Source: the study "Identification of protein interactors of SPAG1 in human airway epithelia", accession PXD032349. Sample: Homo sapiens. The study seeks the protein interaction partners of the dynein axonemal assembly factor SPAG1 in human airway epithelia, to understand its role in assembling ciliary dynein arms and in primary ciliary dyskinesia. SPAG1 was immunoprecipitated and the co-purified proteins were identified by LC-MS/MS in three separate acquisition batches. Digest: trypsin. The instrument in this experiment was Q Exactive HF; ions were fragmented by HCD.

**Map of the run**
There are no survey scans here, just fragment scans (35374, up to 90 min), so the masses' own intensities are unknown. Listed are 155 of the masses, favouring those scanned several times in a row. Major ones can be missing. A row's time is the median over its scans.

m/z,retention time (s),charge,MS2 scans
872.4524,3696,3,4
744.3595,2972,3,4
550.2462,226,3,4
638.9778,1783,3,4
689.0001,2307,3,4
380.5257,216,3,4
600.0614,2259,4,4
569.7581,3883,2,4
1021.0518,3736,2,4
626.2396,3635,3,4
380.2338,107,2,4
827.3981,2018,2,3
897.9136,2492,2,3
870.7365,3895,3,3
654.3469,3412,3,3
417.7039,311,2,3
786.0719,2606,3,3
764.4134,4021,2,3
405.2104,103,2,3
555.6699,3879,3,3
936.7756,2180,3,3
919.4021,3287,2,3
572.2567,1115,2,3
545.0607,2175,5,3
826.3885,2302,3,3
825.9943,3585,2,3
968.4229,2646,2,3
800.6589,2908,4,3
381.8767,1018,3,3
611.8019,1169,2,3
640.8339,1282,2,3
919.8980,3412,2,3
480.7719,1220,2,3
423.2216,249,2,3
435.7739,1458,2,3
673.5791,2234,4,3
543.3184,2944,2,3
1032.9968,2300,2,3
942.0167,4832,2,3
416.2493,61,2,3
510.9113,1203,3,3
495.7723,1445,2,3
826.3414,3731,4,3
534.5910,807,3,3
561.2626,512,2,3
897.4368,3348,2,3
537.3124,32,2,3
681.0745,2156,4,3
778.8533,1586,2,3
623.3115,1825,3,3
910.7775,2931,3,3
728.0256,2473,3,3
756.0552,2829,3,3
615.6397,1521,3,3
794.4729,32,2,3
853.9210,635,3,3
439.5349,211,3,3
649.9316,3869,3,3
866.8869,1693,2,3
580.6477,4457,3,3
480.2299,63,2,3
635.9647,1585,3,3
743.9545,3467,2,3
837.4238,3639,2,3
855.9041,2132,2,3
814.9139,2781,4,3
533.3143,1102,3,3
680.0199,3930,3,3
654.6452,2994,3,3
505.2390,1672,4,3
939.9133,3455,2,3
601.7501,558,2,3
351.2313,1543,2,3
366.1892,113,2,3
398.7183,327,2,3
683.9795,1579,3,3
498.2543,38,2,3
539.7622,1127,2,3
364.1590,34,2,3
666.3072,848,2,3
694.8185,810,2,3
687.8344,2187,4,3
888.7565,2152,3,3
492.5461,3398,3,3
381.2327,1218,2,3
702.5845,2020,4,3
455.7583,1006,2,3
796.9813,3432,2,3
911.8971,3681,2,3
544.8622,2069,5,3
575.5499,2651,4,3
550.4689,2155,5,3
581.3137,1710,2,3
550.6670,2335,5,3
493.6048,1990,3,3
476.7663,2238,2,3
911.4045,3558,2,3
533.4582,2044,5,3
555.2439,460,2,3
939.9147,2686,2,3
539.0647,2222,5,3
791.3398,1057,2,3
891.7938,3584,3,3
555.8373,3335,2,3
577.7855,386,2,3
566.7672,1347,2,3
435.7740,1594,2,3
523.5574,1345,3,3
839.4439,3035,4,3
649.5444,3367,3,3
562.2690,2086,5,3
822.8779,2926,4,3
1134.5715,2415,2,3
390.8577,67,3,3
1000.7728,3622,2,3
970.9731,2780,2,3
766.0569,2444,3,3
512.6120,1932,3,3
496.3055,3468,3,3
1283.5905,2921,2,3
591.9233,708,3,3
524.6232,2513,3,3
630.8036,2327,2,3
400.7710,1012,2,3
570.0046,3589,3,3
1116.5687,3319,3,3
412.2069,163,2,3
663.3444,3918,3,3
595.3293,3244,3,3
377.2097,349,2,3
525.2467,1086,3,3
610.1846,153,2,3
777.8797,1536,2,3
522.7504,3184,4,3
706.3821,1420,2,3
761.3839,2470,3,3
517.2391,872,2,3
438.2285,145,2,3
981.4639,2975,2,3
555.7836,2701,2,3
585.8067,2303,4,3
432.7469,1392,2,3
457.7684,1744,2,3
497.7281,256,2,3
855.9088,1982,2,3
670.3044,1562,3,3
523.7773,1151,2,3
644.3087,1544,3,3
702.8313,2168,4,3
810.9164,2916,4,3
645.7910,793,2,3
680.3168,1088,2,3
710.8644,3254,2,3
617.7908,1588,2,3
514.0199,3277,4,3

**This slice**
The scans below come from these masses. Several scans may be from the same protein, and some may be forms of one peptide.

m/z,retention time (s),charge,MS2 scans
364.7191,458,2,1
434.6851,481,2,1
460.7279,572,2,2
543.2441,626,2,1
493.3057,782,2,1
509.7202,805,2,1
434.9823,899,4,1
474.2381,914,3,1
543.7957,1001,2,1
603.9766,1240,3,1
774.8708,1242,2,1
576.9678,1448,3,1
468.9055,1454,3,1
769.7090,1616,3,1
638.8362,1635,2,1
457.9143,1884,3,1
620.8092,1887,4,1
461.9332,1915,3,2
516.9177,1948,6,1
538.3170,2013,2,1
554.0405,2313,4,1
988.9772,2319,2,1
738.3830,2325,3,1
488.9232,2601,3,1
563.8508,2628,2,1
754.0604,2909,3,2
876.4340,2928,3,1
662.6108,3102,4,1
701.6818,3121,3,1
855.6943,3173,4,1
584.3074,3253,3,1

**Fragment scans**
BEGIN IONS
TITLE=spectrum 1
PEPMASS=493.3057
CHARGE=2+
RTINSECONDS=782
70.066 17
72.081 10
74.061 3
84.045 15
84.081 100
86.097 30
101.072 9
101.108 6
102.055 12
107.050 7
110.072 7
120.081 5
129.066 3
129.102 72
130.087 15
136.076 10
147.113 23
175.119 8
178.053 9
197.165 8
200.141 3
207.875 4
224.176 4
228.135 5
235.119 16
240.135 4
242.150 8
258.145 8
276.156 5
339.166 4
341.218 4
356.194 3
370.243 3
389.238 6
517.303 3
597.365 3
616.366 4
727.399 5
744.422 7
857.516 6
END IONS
Peak assignments: 72.08 is V immonium, 84.05 is E-H2O immonium, 84.08 is K-NH3 immonium, 86.10 is L/I immonium, 101.07 is Q immonium, 101.11 is a1, 102.06 is E immonium, 129.10 is y1-H2O, 130.09 is y1-NH3, 147.11 is y1, 224.18 is b2-H2O, 258.15 is y2-H2O, 276.16 is y2, 341.22 is int. LQV, 356.19 is int. QVQ, 370.24 is b3, 389.24 is y3, 517.30 is y4, 597.37 is b5, 616.37 is y5, 727.40 is y6-NH3, 744.42 is y6, 857.52 is y7
Plausible peptides:
* KLQVQLEK	0.99
From: Unconventional myosin-Vb (MYO5B, Q9ULV0)

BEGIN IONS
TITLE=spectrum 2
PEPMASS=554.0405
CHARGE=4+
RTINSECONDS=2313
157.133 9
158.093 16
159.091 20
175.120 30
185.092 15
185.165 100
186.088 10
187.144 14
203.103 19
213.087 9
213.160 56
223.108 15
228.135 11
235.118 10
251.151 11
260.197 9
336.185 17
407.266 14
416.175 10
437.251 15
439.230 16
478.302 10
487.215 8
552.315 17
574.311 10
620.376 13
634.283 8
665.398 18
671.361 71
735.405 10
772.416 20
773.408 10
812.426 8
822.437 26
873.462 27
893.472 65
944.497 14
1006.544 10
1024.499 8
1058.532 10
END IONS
Peak assignments: 158.09 is y1-NH3, 175.12 is y1, 336.19 is y5^2+, 437.25 is y3, 439.23 is b4, 552.32 is b5, 574.31 is y4, 665.40 is b6, 671.36 is y5, 772.42 is y6, 812.43 is b7, 873.46 is y7, 944.50 is y8, 1058.53 is y9
Plausible peptides:
* TSLHLLM(+15.99)ETLNATTPHYVR	0.99
From: Unconventional myosin-Vb (MYO5B, Q9ULV0)
Looks chimeric with: VLASDAAAFLK, 2+, precursor 553.32. Ions: 213.16 is b2, 260.20 is y2, 407.27 is y3, 478.30 is y4, 620.38 is y6, 735.41 is y7, 822.44 is y8, 893.47 is y9

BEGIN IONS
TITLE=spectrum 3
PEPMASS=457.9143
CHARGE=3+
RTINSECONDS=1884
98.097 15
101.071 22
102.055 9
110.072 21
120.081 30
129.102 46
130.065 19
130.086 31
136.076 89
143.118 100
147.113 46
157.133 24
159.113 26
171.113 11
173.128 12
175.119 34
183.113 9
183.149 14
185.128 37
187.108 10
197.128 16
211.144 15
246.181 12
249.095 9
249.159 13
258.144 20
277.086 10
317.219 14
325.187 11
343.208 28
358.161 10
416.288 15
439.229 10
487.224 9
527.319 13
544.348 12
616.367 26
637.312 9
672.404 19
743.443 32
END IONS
Peak assignments: 101.07 is Q immonium, 102.06 is E immonium, 129.10 is y1-H2O, 130.09 is y1-NH3, 147.11 is y1, 159.11 is y3^2+, 246.18 is y2, 249.10 is a2, 277.09 is b2, 317.22 is y3, 325.19 is int. PLN, 416.29 is y4, 439.23 is int. PLNN, 487.22 is b4, 527.32 is y5-NH3, 544.35 is y5
Plausible peptides:
* M(+15.99)EPLNNLQVAVK	0.99
From: AP-2 complex subunit beta (AP2B1, P63010) (or a close relative)

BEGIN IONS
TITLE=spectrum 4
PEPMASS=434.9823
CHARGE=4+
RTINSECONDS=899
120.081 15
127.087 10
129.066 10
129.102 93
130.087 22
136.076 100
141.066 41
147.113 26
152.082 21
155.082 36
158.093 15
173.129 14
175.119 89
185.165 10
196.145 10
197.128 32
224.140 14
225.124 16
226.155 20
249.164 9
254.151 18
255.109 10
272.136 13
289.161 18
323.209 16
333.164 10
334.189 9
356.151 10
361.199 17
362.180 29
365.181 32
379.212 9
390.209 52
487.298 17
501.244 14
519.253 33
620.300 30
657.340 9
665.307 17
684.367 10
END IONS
Peak assignments: 127.09 is int. PG-CO, 136.08 is Y immonium, 155.08 is int. PG, 158.09 is y1-NH3, 175.12 is y1, 224.14 is b2-H2O, 225.12 is b2-NH3, 226.16 is int. PK, 254.15 is int. PGV, 272.14 is y2-NH3, 289.16 is y2, 323.21 is int. PPK, 361.20 is b3-H2O, 362.18 is b3-NH3, 379.21 is b3, 390.21 is y3, 501.24 is y4-H2O, 519.25 is y4, 620.30 is y5
Plausible peptides:
* QIHPPKPGVYTETNR	0.90
From: Sciellin (SCEL, O95171)

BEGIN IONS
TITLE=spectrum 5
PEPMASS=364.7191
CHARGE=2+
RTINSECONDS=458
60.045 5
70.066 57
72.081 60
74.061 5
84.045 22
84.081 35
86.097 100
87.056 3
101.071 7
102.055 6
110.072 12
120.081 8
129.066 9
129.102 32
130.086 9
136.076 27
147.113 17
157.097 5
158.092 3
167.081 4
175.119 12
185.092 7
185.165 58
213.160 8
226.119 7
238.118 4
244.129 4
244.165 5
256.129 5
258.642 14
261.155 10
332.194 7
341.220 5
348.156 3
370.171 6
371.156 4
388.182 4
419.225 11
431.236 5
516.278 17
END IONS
Peak assignments: 60.05 is S immonium, 70.07 is P immonium, 72.08 is V immonium, 84.08 is K-NH3 immonium, 86.10 is L/I immonium, 87.06 is N immonium, 129.10 is y1-H2O, 130.09 is y1-NH3, 147.11 is y1, 157.10 is int. PS-CO, 167.08 is int. PS-H2O, 185.09 is int. PS, 185.17 is a2, 213.16 is b2, 238.12 is int. PSA-H2O, 244.13 is y2-NH3, 256.13 is int. PSA, 258.64 is y5^2+, 261.16 is y2, 332.19 is y3, 370.17 is int. PSAN, 419.23 is y4, 516.28 is y5
Plausible peptides:
* VIPSANK	0.98
From: Sciellin (SCEL, O95171)

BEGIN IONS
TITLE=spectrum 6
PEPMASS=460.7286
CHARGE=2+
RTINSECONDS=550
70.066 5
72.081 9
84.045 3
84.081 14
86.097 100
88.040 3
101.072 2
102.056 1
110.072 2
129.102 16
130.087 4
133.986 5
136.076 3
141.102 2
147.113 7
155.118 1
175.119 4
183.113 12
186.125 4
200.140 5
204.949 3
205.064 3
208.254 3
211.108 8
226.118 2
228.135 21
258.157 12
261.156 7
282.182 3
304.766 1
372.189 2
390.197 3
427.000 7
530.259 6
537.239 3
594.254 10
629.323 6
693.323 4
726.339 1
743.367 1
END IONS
Peak assignments: 72.08 is V immonium, 84.05 is E-H2O immonium, 84.08 is K-NH3 immonium, 86.10 is L/I immonium, 102.06 is E immonium, 129.10 is y1-H2O, 130.09 is y1-NH3, 147.11 is y1, 200.14 is a2, 205.06 is int. GM(+15.99), 211.11 is b2-NH3, 228.14 is b2, 261.16 is y2, 372.19 is y3-H2O, 390.20 is y3, 530.26 is y5-CH4SO, 537.24 is y4, 594.25 is y5, 629.32 is y6-CH4SO, 693.32 is y6, 743.37 is y7-CH4SO
Plausible peptides:
* LNVGM(+15.99)ENK	0.99
From: Unconventional myosin-Vb (MYO5B, Q9ULV0)

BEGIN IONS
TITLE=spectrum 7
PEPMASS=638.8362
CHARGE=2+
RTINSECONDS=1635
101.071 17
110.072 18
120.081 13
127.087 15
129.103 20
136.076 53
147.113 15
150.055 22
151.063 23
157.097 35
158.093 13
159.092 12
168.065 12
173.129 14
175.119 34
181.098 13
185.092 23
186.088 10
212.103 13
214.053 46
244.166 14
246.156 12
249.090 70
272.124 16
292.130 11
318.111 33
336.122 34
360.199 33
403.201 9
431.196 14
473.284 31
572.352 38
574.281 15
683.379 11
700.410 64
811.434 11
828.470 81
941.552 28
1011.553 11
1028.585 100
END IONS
Peak assignments: 101.07 is Q immonium, 158.09 is y1-NH3, 175.12 is y1, 185.09 is b2-CH4SO, 186.09 is int. NA, 246.16 is y2, 249.09 is b2, 272.12 is b3-CH4SO, 318.11 is b3-H2O, 336.12 is b3, 360.20 is y3, 431.20 is b4-H2O, 473.28 is y4, 572.35 is y5, 683.38 is y6-NH3, 700.41 is y6, 811.43 is y7-NH3, 828.47 is y7, 941.55 is y8, 1011.55 is y9-NH3, 1028.59 is y9
Plausible peptides:
* TM(+15.99)SLQQVINAR	0.99
From: Unconventional myosin-Vb (MYO5B, Q9ULV0)

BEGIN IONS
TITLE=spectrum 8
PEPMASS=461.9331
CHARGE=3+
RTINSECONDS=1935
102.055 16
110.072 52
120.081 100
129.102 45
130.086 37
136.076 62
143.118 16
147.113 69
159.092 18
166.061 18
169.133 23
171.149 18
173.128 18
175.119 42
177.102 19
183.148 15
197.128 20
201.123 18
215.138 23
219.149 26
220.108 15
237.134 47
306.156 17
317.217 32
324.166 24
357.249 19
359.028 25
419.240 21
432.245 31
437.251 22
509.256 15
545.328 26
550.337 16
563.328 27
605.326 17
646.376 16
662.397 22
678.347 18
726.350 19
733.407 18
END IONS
Peak assignments: 110.07 is H immonium, 129.10 is y1-H2O, 130.09 is y1-NH3, 147.11 is y1, 237.13 is b2, 306.16 is b3-H2O, 317.22 is y3, 324.17 is b3, 419.24 is b4-H2O, 432.25 is y4, 437.25 is b4, 545.33 is y5, 550.34 is b5, 646.38 is y6, 733.41 is y7
Plausible peptides:
* VHSLLTSTIN(+0.98)GIK	0.99
From: Unconventional myosin-Vb (MYO5B, Q9ULV0)

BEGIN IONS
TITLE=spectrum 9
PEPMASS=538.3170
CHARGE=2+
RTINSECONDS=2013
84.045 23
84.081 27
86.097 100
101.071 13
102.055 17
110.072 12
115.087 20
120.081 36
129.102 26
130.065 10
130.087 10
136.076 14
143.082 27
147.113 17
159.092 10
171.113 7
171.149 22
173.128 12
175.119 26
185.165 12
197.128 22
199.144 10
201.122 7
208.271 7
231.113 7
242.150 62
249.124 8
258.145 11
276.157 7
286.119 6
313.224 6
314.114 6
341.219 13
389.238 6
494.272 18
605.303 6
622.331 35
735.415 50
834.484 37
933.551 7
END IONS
Peak assignments: 84.05 is Q-NH3 immonium, 86.10 is L/I immonium, 101.07 is Q immonium, 115.09 is a2, 120.08 is F immonium, 143.08 is b2, 171.11 is int. AV, 171.15 is int. VV-CO, 175.12 is y1, 199.14 is int. VV, 231.11 is int. FT-H2O, 242.15 is b3, 249.12 is int. FT, 313.22 is a4, 341.22 is b4, 494.27 is y4, 605.30 is y5-NH3, 622.33 is y5, 735.42 is y6, 834.48 is y7, 933.55 is y8
Plausible peptides:
* AAVVIQAFTR	0.99
From: Unconventional myosin-Vb (MYO5B, Q9ULV0)

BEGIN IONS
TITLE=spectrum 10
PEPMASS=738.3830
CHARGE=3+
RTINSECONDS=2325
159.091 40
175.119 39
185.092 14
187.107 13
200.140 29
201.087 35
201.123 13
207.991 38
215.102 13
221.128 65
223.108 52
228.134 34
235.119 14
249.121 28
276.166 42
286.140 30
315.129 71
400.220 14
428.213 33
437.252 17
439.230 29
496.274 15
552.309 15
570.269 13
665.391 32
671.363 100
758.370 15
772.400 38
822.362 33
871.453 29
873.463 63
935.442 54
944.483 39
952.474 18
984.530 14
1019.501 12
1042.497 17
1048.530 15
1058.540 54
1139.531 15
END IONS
The same neutral mass as scan 2, at another charge and at about the same time. The peaks in common include that scan's b6, y1, y3, y5, y6, y7, y8 and y9.
Peak assignments: 175.12 is y1, 400.22 is int. TLNA, 437.25 is y3, 439.23 is b4, 552.31 is b5, 665.39 is b6, 671.36 is y5, 772.40 is y6, 873.46 is y7, 944.48 is y8, 1058.54 is y9
Plausible peptides:
* TSLHLLM(+15.99)ETLNATTPHYVR	0.99
From: Unconventional myosin-Vb (MYO5B, Q9ULV0)

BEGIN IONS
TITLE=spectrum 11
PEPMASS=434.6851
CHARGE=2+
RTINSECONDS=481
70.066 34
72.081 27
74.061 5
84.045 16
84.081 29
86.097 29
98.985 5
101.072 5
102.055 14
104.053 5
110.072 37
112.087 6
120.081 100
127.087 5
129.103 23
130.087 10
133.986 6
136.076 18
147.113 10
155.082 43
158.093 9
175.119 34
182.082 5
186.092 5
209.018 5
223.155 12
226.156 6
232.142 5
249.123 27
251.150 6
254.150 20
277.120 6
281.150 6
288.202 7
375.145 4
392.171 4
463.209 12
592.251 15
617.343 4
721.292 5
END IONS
Peak assignments: 84.05 is E-H2O immonium, 102.06 is E immonium, 112.09 is R-NH3 immonium, 120.08 is F immonium, 158.09 is y1-NH3, 175.12 is y1, 232.14 is y2, 249.12 is a2, 277.12 is b2, 375.15 is y3-NH3, 392.17 is y3, 463.21 is y4, 592.25 is y5, 721.29 is y6
Plausible peptides:
* FEEAC(+57.02)GR	0.99
From: RalA-binding protein 1 (RALBP1, Q15311)

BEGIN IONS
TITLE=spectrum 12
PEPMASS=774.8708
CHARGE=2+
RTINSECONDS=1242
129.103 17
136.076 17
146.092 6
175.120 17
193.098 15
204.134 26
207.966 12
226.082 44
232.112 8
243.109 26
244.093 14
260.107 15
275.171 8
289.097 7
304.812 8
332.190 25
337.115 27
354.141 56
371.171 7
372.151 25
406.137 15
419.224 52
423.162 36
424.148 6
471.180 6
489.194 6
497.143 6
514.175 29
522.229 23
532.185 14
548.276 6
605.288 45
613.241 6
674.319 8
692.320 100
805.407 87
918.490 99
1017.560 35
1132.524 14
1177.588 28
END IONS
Peak assignments: 129.10 is y1-H2O, 204.13 is y2, 226.08 is b2-H2O, 232.11 is int. C(+57.02)V-CO, 243.11 is int. NQ, 244.09 is b2, 260.11 is int. C(+57.02)V, 275.17 is y3, 289.10 is int. QC(+57.02), 332.19 is y4, 354.14 is b3-H2O, 372.15 is b3, 419.22 is y5, 514.18 is b4-H2O, 532.19 is b4, 605.29 is y7, 613.24 is b5-H2O, 692.32 is y8, 805.41 is y9, 918.49 is y10, 1017.56 is y11, 1177.59 is y12
Plausible peptides:
* ENQC(+57.02)VIISGESGAGK	0.99
From: Unconventional myosin-Ie (MYO1E, Q12965) (or a close relative)

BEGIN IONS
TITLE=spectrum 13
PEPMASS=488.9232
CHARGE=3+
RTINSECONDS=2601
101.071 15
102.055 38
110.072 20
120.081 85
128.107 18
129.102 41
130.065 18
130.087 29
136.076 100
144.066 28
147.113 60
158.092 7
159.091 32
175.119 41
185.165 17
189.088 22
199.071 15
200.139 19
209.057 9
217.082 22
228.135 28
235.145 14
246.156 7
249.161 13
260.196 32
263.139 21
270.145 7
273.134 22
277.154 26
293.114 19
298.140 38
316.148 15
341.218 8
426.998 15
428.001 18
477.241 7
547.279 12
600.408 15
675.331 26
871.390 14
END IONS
Peak assignments: 101.07 is Q immonium, 102.06 is E immonium, 129.10 is y1-H2O, 130.09 is y1-NH3, 136.08 is Y immonium, 147.11 is y1, 189.09 is a2, 199.07 is b2-H2O, 217.08 is b2, 260.20 is y2, 298.14 is b3-H2O, 316.15 is b3, 341.22 is int. INI, 600.41 is y5
Plausible peptides:
* DTVYEEQINILK	0.90
From: Unconventional myosin-Vb (MYO5B, Q9ULV0)

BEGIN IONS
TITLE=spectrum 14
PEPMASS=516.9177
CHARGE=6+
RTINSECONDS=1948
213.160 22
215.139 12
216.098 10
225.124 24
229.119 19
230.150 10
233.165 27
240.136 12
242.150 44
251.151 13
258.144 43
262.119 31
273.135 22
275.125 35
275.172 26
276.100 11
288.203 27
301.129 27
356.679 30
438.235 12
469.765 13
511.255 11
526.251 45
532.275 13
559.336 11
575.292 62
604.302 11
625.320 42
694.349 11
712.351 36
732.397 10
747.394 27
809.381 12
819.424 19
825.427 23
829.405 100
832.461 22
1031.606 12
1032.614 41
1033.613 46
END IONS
Peak assignments: 225.12 is b2-NH3, 242.15 is b2, 251.15 is int. IH, 258.14 is y3-NH3, 262.12 is int. FN, 273.14 is int. WN-CO, 275.13 is int. HH, 275.17 is y3, 276.10 is int. QM(+15.99), 301.13 is int. WN, 356.68 is y6^2+, 438.24 is y4, 469.77 is y8^2+, 575.29 is y5, 712.35 is y6, 825.43 is y7, 829.41 is y14^2+
Plausible peptides:
* LQM(+15.99)QIGSHEHFNSWNQGFIIHHYAGK at M+1	0.75
* LQM(+15.99)QIGSHEHFN(+0.98)SWNQGFIIHHYAGK	0.10
From: Unconventional myosin-Ie (MYO1E, Q12965)

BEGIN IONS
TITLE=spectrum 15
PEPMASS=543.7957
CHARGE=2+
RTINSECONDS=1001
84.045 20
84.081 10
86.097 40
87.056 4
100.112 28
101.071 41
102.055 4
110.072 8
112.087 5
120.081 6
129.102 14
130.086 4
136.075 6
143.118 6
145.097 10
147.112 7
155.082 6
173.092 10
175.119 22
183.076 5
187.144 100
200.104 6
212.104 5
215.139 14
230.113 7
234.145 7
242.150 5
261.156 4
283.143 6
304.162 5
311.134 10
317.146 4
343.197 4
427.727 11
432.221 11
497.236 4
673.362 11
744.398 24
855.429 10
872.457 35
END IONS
Peak assignments: 84.05 is E-H2O immonium, 86.10 is L/I immonium, 101.07 is Q immonium, 102.06 is E immonium, 112.09 is R-NH3 immonium, 175.12 is y1, 187.14 is a2, 200.10 is int. QA, 215.14 is b2, 242.15 is int. IQ, 304.16 is y2, 343.20 is b3, 427.73 is y7-H2O^2+, 432.22 is y3, 673.36 is y5, 744.40 is y6, 855.43 is y7-NH3, 872.46 is y7
Plausible peptides:
* TIQAQLQER	0.90
From: Unconventional myosin-Vb (MYO5B, Q9ULV0)

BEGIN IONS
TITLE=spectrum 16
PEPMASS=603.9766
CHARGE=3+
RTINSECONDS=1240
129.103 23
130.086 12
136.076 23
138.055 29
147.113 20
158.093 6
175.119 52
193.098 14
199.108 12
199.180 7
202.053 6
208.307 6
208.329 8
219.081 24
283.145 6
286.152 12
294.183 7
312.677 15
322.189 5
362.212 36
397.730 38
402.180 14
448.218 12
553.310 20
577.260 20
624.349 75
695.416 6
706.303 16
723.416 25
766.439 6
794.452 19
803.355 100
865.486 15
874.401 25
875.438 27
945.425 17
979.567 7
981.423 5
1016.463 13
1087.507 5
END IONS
Peak assignments: 158.09 is y1-NH3, 175.12 is y1, 286.15 is b2, 312.68 is b6^2+, 362.21 is b7^2+, 397.73 is b8^2+, 402.18 is y7^2+, 448.22 is y4, 553.31 is b5, 577.26 is y5, 624.35 is b6, 695.42 is a7, 706.30 is y6, 723.42 is b7, 794.45 is b8, 803.36 is y7, 865.49 is b9, 874.40 is y8, 945.43 is y9, 1016.46 is y10, 1087.51 is y11
Plausible peptides:
* REPAVAVAAAAPEESADR	0.99
From: Protein kintoun (DNAAF2, Q9NVR5)

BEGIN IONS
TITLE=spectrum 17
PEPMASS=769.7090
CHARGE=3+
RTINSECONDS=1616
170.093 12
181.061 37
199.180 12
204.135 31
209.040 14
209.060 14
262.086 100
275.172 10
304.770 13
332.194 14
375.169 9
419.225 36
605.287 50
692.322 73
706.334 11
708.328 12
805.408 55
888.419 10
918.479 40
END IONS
Compared with scan 12, the neutral mass is about 758.38 Da heavier. The peaks in common include scan 12's y2, y3, y4, y5, y7, y8, y9 and y10.
Peak assignments: 204.14 is y2, 262.09 is b2, 275.17 is y3, 332.19 is y4, 375.17 is b3, 419.23 is y5, 605.29 is y7, 692.32 is y8, 805.41 is y9, 888.42 is b7, 918.48 is y10
Plausible peptides:
* NM(+15.99)IIDRENQC(+57.02)VIISGESGAGK	0.99
From: Unconventional myosin-Ie (MYO1E, Q12965)

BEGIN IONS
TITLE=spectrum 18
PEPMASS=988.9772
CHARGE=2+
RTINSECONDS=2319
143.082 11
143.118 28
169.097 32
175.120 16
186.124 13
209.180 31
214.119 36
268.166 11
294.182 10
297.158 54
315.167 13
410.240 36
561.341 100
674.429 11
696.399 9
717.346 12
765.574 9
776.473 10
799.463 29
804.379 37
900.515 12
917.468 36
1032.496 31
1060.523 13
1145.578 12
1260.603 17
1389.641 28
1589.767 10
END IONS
Peak assignments: 143.08 is b2, 175.12 is y1, 186.12 is a3, 214.12 is b3, 717.35 is b8, 804.38 is y7, 917.47 is y8, 1032.50 is y9, 1145.58 is y10, 1260.60 is b13, 1389.64 is y12, 1589.77 is y14
Plausible peptides:
* AAASSSLEDLDLSGEEVQR	0.99
From: Protein kintoun (DNAAF2, Q9NVR5)

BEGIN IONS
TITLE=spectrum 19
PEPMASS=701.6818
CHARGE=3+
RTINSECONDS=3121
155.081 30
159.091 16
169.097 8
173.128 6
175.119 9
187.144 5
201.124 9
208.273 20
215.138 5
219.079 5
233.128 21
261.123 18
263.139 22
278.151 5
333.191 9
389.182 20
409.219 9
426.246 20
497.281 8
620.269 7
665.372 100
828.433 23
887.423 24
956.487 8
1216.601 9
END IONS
Peak assignments: 155.08 is b2, 169.10 is int. PA, 175.12 is y1, 233.13 is int. PY-CO, 261.12 is int. PY, 333.19 is y7^2+, 389.18 is int. PYQ, 409.22 is y4-NH3, 426.25 is y4, 497.28 is y5, 620.27 is int. PDFPY, 665.37 is y7, 828.43 is y8, 887.42 is b8, 956.49 is y9, 1216.60 is y11
Plausible peptides:
* GPLPDFPYPYQYPAAPGPR	0.90
From: Protein kintoun (DNAAF2, Q9NVR5)

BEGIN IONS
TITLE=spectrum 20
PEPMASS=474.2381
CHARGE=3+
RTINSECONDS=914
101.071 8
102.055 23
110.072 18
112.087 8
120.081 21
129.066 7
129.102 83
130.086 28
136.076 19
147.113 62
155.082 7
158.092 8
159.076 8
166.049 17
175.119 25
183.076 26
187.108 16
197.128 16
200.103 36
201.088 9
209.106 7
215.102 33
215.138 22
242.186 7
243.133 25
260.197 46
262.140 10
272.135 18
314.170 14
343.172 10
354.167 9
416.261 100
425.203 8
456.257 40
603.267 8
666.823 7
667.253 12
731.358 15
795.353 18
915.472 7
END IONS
Peak assignments: 101.07 is Q immonium, 102.06 is E immonium, 129.10 is y1-H2O, 130.09 is y1-NH3, 147.11 is y1, 183.08 is b2-NH3, 200.10 is b2, 262.14 is y2, 314.17 is int. LEA, 425.20 is b4-NH3, 666.82 is y11-NH3^2+, 667.25 is y5, 731.36 is y6-CH4SO, 795.35 is y6, 915.47 is y8-CH4SO
Plausible peptides:
* AQLEALKEEM(+15.99)DK	0.90
From: Unconventional myosin-Vb (MYO5B, Q9ULV0)

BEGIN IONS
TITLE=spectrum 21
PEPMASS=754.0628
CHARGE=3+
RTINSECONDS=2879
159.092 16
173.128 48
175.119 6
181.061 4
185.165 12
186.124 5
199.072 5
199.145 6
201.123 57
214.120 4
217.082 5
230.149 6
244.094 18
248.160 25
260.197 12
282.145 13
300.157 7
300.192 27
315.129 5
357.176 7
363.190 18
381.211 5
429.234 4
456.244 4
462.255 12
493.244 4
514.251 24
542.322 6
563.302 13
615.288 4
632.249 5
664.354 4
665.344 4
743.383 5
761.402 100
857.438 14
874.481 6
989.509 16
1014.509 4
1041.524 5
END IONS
Peak assignments: 173.13 is a2, 186.12 is int. NV-CO, 199.07 is int. TD-H2O, 201.12 is b2, 214.12 is int. NV, 217.08 is int. TD, 230.15 is y2-H2O, 244.09 is int. EN, 248.16 is y2, 282.15 is int. PTT-H2O, 300.16 is int. PTT, 300.19 is b3, 315.13 is int. AQD, 357.18 is int. LEN, 363.19 is y3, 381.21 is y7^2+, 429.23 is y8-NH3^2+, 456.24 is int. VLEN, 462.26 is y4, 514.25 is int. PTTVD, 542.32 is b5, 563.30 is y5, 664.35 is y6, 743.38 is y7-H2O, 761.40 is y7, 874.48 is y8, 989.51 is y9
Plausible peptides:
* SLVLENVTDTAQDIPTTVDTK	0.90
From: Beta/gamma crystallin domain-containing protein 1 (CRYBG1, Q9Y4K1)

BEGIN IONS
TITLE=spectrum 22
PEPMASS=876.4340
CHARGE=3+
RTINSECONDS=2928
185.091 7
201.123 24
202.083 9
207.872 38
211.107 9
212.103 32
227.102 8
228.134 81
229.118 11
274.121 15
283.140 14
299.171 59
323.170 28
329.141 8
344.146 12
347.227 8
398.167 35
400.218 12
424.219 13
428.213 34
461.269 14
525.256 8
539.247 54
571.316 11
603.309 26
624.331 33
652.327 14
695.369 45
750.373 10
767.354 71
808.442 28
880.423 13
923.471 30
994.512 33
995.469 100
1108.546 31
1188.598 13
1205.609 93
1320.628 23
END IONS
Peak assignments: 201.12 is int. SL, 202.08 is int. NS, 211.11 is b2-NH3, 212.10 is int. PN, 227.10 is int. EP, 228.13 is b2, 229.12 is int. DI, 283.14 is int. PNA, 299.17 is b3, 323.17 is int. PPQ, 329.14 is int. QAE, 344.15 is int. DID, 347.23 is y3, 398.17 is int. DPNA, 400.22 is a4, 424.22 is int. PPQT, 428.21 is b4, 461.27 is y4, 525.26 is b5, 603.31 is y11^2+, 624.33 is y5, 652.33 is int. PPQTDI, 695.37 is y6, 750.37 is b7, 808.44 is y7, 880.42 is y16-NH3^2+, 923.47 is y8, 994.51 is y9, 1108.55 is y10, 1188.60 is y11-NH3, 1205.61 is y11, 1320.63 is y12
Plausible peptides:
* VQAEPPQTDIDLDPNADLAYNSLK	0.99
From: Unconventional myosin-Vb (MYO5B, Q9ULV0)

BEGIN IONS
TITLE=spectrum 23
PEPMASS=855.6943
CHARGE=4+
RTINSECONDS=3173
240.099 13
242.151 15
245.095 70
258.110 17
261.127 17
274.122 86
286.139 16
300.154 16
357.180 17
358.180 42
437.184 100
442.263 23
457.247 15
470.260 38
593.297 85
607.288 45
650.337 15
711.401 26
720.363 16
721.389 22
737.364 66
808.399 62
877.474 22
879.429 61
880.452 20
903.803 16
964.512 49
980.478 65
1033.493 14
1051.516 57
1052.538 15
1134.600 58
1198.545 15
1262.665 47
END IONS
Peak assignments: 286.14 is int. EGV, 442.26 is a5, 470.26 is b5, 593.30 is y5, 711.40 is b7, 721.39 is y6, 877.47 is y8, 903.80 is y25^3+, 964.51 is y9, 1134.60 is y11, 1262.67 is y12
Plausible peptides:
* IAEGVLQPM(+15.99)IVSAM(+15.99)LENESIQGLSGVKPTGYR	0.60
From: Unconventional myosin-Vb (MYO5B, Q9ULV0), if the peptide is right
Looks chimeric with: LC(+57.02)YVALDFEQEM(+15.99)ATAASSSSLEK, 3+, precursor 856.06. Ions: 437.18 is b3, 607.29 is b5, 720.36 is b6, 737.36 is y7, 808.40 is y8, 879.43 is y9, 980.48 is y10, 1051.52 is y11, 1198.55 is y12

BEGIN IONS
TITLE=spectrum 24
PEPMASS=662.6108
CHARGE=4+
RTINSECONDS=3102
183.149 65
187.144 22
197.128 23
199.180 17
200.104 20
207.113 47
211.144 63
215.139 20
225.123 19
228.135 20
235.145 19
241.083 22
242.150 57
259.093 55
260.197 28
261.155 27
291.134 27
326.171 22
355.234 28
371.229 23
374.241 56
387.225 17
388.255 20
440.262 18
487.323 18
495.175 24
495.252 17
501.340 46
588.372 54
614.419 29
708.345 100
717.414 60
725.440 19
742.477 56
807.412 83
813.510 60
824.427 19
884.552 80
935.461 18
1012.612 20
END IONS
Peak assignments: 183.15 is int. PL-CO, 200.10 is int. QA, 211.14 is int. PL, 228.14 is b2, 242.15 is int. IQ, 260.20 is y2, 355.23 is int. LIQ, 371.23 is y3-NH3, 388.26 is y3, 501.34 is y4, 614.42 is y5, 708.35 is b7, 742.48 is y6, 807.41 is b8, 813.51 is y7, 884.55 is y8, 935.46 is b9, 1012.61 is y9
Plausible peptides:
* NLHQSGAVQTM(+15.99)EPLIQAAQLLQLK	0.99
From: Unconventional myosin-Vb (MYO5B, Q9ULV0)

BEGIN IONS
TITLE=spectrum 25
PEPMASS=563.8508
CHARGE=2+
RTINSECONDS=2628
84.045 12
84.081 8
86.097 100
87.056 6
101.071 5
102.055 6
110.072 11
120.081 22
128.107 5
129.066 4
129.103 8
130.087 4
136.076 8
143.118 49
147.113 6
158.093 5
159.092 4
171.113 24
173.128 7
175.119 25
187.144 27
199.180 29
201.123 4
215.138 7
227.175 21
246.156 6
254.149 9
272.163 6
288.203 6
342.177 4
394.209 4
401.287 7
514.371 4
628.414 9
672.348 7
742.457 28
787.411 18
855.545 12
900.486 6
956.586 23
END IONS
Peak assignments: 86.10 is L/I immonium, 87.06 is N immonium, 143.12 is a2, 158.09 is y1-NH3, 171.11 is b2, 173.13 is int. VT-CO, 175.12 is y1, 187.14 is int. TL-CO, 199.18 is int. LL-CO, 201.12 is int. VT, 215.14 is int. TL, 227.18 is int. LL, 254.15 is b3-H2O, 272.16 is b3, 288.20 is y2, 342.18 is int. LNN, 401.29 is y3, 514.37 is y4, 628.41 is y5, 742.46 is y6, 855.55 is y7, 956.59 is y8
Plausible peptides:
* AVTLNNLLLR	0.99
From: Unconventional myosin-Vb (MYO5B, Q9ULV0)

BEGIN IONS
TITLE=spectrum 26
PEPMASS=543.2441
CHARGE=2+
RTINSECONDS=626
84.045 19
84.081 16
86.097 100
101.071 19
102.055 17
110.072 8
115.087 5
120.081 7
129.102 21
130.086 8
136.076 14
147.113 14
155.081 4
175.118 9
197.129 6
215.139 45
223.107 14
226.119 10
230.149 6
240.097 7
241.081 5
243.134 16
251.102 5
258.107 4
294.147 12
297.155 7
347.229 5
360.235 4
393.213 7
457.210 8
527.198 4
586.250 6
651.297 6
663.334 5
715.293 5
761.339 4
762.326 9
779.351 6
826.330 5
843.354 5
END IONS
Peak assignments: 84.05 is E-H2O immonium, 84.08 is K-NH3 immonium, 86.10 is L/I immonium, 101.07 is Q immonium, 102.06 is E immonium, 129.10 is y1-H2O, 130.09 is y1-NH3, 136.08 is Y immonium, 147.11 is y1, 215.14 is a2, 230.15 is y2-CH4SO, 240.10 is int. EQ-H2O, 243.13 is b2, 258.11 is int. EQ, 294.15 is y2, 393.21 is y3-CH4SO, 457.21 is y3, 586.25 is y4, 651.30 is y5-CH4SO, 715.29 is y5, 779.35 is y6-CH4SO, 826.33 is y6-NH3, 843.35 is y6
Plausible peptides:
* LEQEEYM(+15.99)K	0.99
From: Unconventional myosin-Vb (MYO5B, Q9ULV0) (or a close relative)

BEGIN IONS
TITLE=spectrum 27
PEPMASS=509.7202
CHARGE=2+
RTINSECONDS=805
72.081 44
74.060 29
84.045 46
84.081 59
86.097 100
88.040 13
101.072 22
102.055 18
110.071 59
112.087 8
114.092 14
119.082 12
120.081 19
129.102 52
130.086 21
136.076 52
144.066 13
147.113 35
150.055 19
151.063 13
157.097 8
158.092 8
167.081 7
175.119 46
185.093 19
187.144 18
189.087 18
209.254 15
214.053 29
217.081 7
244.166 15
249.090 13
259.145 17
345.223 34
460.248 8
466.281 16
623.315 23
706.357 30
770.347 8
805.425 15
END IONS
Peak assignments: 74.06 is a1, 86.10 is L/I immonium, 88.04 is D immonium, 112.09 is R-NH3 immonium, 136.08 is Y immonium, 158.09 is y1-NH3, 175.12 is y1, 185.09 is b2-CH4SO, 249.09 is b2, 345.22 is y3, 460.25 is y4, 623.32 is y5, 770.35 is y6
Plausible peptides:
* TM(+15.99)M(+15.99)YDGIR	0.99
From: RalA-binding protein 1 (RALBP1, Q15311)

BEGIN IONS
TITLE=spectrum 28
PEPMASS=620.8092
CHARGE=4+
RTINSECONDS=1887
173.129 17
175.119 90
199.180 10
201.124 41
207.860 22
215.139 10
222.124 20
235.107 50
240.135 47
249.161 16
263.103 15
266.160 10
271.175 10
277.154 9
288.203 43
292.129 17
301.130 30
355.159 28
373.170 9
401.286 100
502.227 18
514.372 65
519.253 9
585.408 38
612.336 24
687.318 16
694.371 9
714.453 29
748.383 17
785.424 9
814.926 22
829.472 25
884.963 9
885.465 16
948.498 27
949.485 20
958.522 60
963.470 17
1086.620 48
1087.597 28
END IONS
Peak assignments: 175.12 is y1, 235.11 is int. DF-CO, 240.14 is b2-H2O, 263.10 is int. DF, 266.16 is int. HK, 271.18 is y2-NH3, 288.20 is y2, 301.13 is int. YH, 355.16 is b3-H2O, 373.17 is b3, 401.29 is y3, 502.23 is b4-H2O, 514.37 is y4, 519.25 is int. KDFQ, 585.41 is y5, 612.34 is y10^2+, 687.32 is b6-H2O, 714.45 is y6, 814.93 is y13^2+, 829.47 is y7, 958.52 is y8, 1086.62 is y9
Plausible peptides:
* EKDFQGM(+15.99)LEYHKEDEALLIR	0.99
From: Unconventional myosin-Vb (MYO5B, Q9ULV0)

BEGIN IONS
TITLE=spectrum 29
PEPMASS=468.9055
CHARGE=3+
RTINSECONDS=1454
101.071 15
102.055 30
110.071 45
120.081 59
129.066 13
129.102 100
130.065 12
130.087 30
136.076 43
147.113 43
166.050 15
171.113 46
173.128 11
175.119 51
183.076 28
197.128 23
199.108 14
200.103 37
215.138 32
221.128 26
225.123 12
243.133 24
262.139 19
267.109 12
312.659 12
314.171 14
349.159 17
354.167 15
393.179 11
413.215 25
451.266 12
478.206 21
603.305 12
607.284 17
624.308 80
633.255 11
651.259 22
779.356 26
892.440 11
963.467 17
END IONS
Compared with scan 20, this peptide measures about 16.00 Da lighter. Recurring here: scan 20's b2, y1 and y2. Moved by the same mass: scan 20's y5 to 651.26, y6 to 779.36.
Peak assignments: 101.07 is Q immonium, 102.06 is E immonium, 129.10 is y1-H2O, 130.09 is y1-NH3, 147.11 is y1, 183.08 is b2-NH3, 200.10 is b2, 262.14 is y2, 314.17 is int. LEA, 393.18 is y3, 603.31 is y10^2+, 633.26 is y5-H2O, 651.26 is y5, 779.36 is y6, 892.44 is y7, 963.47 is y8
Plausible peptides:
* AQLEALKEEMDK	0.99
From: Unconventional myosin-Vb (MYO5B, Q9ULV0)

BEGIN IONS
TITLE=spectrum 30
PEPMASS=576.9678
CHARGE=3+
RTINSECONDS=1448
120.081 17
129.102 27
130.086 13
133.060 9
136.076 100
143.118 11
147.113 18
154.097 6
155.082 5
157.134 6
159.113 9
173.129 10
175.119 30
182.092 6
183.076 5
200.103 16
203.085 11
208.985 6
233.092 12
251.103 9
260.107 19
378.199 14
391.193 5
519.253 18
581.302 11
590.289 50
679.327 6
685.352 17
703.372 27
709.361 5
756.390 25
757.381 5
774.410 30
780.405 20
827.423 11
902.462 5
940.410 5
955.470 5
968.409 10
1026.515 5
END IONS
Peak assignments: 175.12 is y1, 391.19 is y3, 519.25 is y4, 590.29 is y5, 685.35 is b6, 703.37 is y6, 756.39 is b7, 757.38 is y7-NH3, 774.41 is y7, 827.42 is b8, 902.46 is y8, 1026.52 is b10
Plausible peptides:
* KAQDLEAAQALAQSER	0.99
From: Unconventional myosin-Vb (MYO5B, Q9ULV0)

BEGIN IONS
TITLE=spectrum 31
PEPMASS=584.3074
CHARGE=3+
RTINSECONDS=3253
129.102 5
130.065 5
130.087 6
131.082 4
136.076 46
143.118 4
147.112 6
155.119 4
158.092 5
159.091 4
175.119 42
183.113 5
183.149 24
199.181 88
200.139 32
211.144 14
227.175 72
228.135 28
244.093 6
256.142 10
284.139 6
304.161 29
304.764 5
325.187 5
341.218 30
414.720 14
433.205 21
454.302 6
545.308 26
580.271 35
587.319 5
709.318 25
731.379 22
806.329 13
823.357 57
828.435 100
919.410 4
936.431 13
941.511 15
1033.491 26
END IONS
Peak assignments: 136.08 is Y immonium, 158.09 is y1-NH3, 175.12 is y1, 183.15 is int. PL-CO, 199.18 is a2, 200.14 is int. LN-CO, 211.14 is int. PL, 227.18 is b2, 228.14 is int. LN, 244.09 is int. NE, 304.16 is y2, 325.19 is int. PLN, 341.22 is b3, 433.21 is y3, 454.30 is b4, 580.27 is y4, 709.32 is y5, 806.33 is y6-NH3, 823.36 is y6, 919.41 is y7-NH3, 1033.49 is y8
Plausible peptides:
* ILNLYTPLNEFEER	0.99
From: Unconventional myosin-Vb (MYO5B, Q9ULV0)

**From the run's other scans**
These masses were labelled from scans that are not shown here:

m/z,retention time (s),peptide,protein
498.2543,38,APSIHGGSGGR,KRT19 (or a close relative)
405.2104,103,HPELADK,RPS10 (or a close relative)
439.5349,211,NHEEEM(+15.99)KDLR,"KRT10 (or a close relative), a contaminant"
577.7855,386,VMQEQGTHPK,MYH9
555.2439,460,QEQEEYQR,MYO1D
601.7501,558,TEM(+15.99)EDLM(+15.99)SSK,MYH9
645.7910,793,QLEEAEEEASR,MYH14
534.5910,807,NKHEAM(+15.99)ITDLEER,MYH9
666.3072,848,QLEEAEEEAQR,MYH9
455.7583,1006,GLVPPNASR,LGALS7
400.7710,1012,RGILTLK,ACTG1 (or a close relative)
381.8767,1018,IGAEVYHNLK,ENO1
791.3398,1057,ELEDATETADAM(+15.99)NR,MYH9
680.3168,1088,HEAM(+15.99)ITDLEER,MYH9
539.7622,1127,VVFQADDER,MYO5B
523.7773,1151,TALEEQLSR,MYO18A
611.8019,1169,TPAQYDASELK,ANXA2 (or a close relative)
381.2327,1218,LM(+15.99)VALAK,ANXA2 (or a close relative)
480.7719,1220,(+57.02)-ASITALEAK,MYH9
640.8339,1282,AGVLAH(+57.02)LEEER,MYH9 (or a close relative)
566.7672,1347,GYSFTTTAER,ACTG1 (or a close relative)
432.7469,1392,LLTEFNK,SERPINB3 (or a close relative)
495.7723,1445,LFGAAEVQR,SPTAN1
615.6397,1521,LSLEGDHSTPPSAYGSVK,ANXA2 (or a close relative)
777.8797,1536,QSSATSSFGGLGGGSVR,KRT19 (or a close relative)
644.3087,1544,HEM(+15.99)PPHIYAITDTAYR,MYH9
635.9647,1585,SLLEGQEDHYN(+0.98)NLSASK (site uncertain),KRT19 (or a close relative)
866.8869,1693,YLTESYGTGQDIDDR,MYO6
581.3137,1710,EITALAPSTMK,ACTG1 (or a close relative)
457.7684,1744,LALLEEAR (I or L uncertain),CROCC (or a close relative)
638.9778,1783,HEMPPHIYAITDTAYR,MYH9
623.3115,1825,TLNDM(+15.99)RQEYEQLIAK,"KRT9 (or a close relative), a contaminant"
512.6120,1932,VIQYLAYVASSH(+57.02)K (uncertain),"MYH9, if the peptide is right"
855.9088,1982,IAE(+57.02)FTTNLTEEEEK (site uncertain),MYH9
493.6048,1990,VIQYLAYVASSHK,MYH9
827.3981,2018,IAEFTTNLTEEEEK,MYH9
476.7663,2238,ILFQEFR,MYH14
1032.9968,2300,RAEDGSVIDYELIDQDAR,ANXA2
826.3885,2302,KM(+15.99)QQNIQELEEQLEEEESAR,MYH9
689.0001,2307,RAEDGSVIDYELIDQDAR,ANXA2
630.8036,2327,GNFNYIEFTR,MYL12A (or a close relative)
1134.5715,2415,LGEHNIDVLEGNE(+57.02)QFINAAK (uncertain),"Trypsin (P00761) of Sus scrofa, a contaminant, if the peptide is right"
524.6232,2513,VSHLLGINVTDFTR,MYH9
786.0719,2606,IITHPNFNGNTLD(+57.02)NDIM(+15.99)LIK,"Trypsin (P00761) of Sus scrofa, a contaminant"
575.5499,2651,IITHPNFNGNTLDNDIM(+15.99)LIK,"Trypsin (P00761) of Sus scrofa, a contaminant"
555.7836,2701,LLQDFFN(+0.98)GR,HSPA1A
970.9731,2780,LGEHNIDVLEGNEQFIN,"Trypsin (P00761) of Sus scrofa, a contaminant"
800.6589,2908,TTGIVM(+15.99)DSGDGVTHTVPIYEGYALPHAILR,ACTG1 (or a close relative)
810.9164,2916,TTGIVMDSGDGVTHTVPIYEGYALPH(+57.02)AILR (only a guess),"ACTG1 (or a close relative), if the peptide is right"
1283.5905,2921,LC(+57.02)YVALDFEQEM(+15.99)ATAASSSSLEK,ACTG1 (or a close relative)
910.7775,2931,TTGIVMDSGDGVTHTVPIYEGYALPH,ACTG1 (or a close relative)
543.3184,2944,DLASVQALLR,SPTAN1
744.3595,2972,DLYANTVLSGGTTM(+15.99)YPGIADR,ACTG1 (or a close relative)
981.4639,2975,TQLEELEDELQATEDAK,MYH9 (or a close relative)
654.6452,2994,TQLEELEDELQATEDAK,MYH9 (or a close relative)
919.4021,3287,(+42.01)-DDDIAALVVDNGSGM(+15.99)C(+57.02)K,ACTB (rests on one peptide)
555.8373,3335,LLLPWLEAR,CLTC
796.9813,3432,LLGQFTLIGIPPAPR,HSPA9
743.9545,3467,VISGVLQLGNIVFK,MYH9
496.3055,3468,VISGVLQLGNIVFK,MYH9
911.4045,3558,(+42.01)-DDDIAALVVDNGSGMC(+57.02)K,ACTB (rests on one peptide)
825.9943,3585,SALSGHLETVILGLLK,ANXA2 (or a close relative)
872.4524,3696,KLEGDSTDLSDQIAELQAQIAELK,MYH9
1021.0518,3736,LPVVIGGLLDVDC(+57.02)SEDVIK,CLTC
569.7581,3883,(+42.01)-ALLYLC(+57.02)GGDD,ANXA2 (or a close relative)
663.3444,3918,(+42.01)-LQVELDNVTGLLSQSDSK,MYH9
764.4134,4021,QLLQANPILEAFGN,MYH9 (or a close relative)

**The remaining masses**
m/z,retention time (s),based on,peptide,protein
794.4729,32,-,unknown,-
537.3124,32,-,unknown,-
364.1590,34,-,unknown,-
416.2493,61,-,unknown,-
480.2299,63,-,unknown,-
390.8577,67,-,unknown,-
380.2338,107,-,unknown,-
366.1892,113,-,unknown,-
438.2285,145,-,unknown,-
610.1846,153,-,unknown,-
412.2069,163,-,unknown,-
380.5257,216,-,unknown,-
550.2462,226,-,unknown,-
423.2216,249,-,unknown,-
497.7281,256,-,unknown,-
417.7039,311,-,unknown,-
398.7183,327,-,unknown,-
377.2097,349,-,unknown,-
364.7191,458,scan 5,VIPSANK,SCEL
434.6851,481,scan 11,FEEAC(+57.02)GR,RALBP1
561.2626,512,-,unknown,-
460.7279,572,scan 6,LNVGM(+15.99)ENK,MYO5B
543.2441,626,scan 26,LEQEEYM(+15.99)K,MYO5B (or a close relative)
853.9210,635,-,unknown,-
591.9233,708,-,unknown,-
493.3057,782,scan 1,KLQVQLEK,MYO5B
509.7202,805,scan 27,TM(+15.99)M(+15.99)YDGIR,RALBP1
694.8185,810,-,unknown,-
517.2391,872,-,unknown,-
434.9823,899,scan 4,QIHPPKPGVYTETNR,SCEL
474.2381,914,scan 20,AQLEALKEEM(+15.99)DK,MYO5B
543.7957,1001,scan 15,TIQAQLQER,MYO5B
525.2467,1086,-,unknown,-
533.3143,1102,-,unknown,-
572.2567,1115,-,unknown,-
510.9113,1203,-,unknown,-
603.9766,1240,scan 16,REPAVAVAAAAPEESADR,DNAAF2
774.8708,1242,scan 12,ENQC(+57.02)VIISGESGAGK,MYO1E (or a close relative)
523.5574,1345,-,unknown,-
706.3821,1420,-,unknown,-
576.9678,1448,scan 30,KAQDLEAAQALAQSER,MYO5B
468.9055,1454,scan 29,AQLEALKEEMDK,MYO5B
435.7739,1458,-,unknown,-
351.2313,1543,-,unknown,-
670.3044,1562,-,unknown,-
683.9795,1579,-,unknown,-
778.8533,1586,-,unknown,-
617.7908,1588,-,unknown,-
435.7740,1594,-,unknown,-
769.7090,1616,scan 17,NM(+15.99)IIDRENQC(+57.02)VIISGESGAGK,MYO1E
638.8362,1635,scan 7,TM(+15.99)SLQQVINAR,MYO5B
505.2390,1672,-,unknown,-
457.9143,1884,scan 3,M(+15.99)EPLNNLQVAVK,AP2B1 (or a close relative)
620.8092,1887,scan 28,EKDFQGM(+15.99)LEYHKEDEALLIR,MYO5B
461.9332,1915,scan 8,VHSLLTSTIN(+0.98)GIK,MYO5B
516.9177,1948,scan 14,LQM(+15.99)QIGSHEHFNSWNQGFIIHHYAGK at M+1 (uncertain),MYO1E
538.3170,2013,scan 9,AAVVIQAFTR,MYO5B
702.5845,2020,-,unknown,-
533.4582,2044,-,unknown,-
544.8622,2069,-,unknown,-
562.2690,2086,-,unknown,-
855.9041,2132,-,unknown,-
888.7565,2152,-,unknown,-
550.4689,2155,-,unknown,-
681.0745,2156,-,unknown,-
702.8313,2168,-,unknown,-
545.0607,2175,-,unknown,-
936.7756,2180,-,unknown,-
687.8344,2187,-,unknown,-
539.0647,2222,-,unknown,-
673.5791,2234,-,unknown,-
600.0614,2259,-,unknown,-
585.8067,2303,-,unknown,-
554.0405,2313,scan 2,TSLHLLM(+15.99)ETLNATTPHYVR,MYO5B
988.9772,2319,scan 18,AAASSSLEDLDLSGEEVQR,DNAAF2
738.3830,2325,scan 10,TSLHLLM(+15.99)ETLNATTPHYVR,MYO5B
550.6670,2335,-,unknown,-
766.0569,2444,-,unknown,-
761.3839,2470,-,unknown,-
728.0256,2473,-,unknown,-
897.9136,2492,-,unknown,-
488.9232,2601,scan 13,DTVYEEQINILK,MYO5B
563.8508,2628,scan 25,AVTLNNLLLR,MYO5B
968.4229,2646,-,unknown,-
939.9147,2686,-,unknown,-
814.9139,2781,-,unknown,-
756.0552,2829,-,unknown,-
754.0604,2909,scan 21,SLVLENVTDTAQDIPTTVDTK,CRYBG1
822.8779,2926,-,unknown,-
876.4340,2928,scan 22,VQAEPPQTDIDLDPNADLAYNSLK,MYO5B
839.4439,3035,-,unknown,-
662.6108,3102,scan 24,NLHQSGAVQTM(+15.99)EPLIQAAQLLQLK,MYO5B
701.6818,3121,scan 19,GPLPDFPYPYQYPAAPGPR,DNAAF2
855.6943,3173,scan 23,IAEGVLQPM(+15.99)IVSAM(+15.99)LENESIQGLSGVKPTGYR (uncertain),"MYO5B, if the peptide is right"
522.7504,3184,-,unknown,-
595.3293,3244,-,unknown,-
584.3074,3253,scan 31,ILNLYTPLNEFEER,MYO5B
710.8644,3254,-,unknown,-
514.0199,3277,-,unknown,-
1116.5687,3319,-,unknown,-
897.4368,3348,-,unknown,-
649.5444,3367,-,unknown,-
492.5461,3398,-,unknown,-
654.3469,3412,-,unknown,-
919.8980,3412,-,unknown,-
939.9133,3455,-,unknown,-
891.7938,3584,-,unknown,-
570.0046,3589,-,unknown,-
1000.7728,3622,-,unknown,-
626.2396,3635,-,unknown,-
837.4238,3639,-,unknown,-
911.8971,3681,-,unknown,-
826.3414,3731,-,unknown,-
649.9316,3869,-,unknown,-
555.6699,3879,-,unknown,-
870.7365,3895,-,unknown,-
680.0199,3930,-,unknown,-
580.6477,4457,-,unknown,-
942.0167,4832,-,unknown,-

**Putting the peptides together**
- Scans 1, 2, 6, 7, 8, 9, 10, 13, 15, 20, 22, 24, 25, 26, 28, 29, 30 and 31: 16 peptides of Unconventional myosin-Vb (MYO5B, Q9ULV0). These scans cover residues 391-401, 473-480, 570-581, 638-656, 838-847, 919-926, 1162-1169, 1178-1201, 1363-1374, 1433-1448, 1463-1482, 1521-1533, 1691-1700, 1727-1750, 1775-1788 and 1796-1804 of its 1848 residues. 1 of the peptides could also come from a close relative. Scan 23 may belong here too.
- Scans 4 and 5: 2 peptides of Sciellin (SCEL, O95171). These scans cover residues 210-224 and 456-462 of its 688 residues.
- Scans 11 and 27: 2 peptides of RalA-binding protein 1 (RALBP1, Q15311). These scans cover residues 201-208 and 287-293 of its 655 residues.
- Scans 12, 14 and 17: 3 peptides of Unconventional myosin-Ie (MYO1E, Q12965). These scans cover residues 98-118 and 485-510 of its 1108 residues. 1 of the peptides could also come from a close relative.
- Scans 16, 18 and 19: 3 peptides of Protein kintoun (DNAAF2, Q9NVR5). These scans cover residues 4-22, 219-237 and 355-372 of its 837 residues.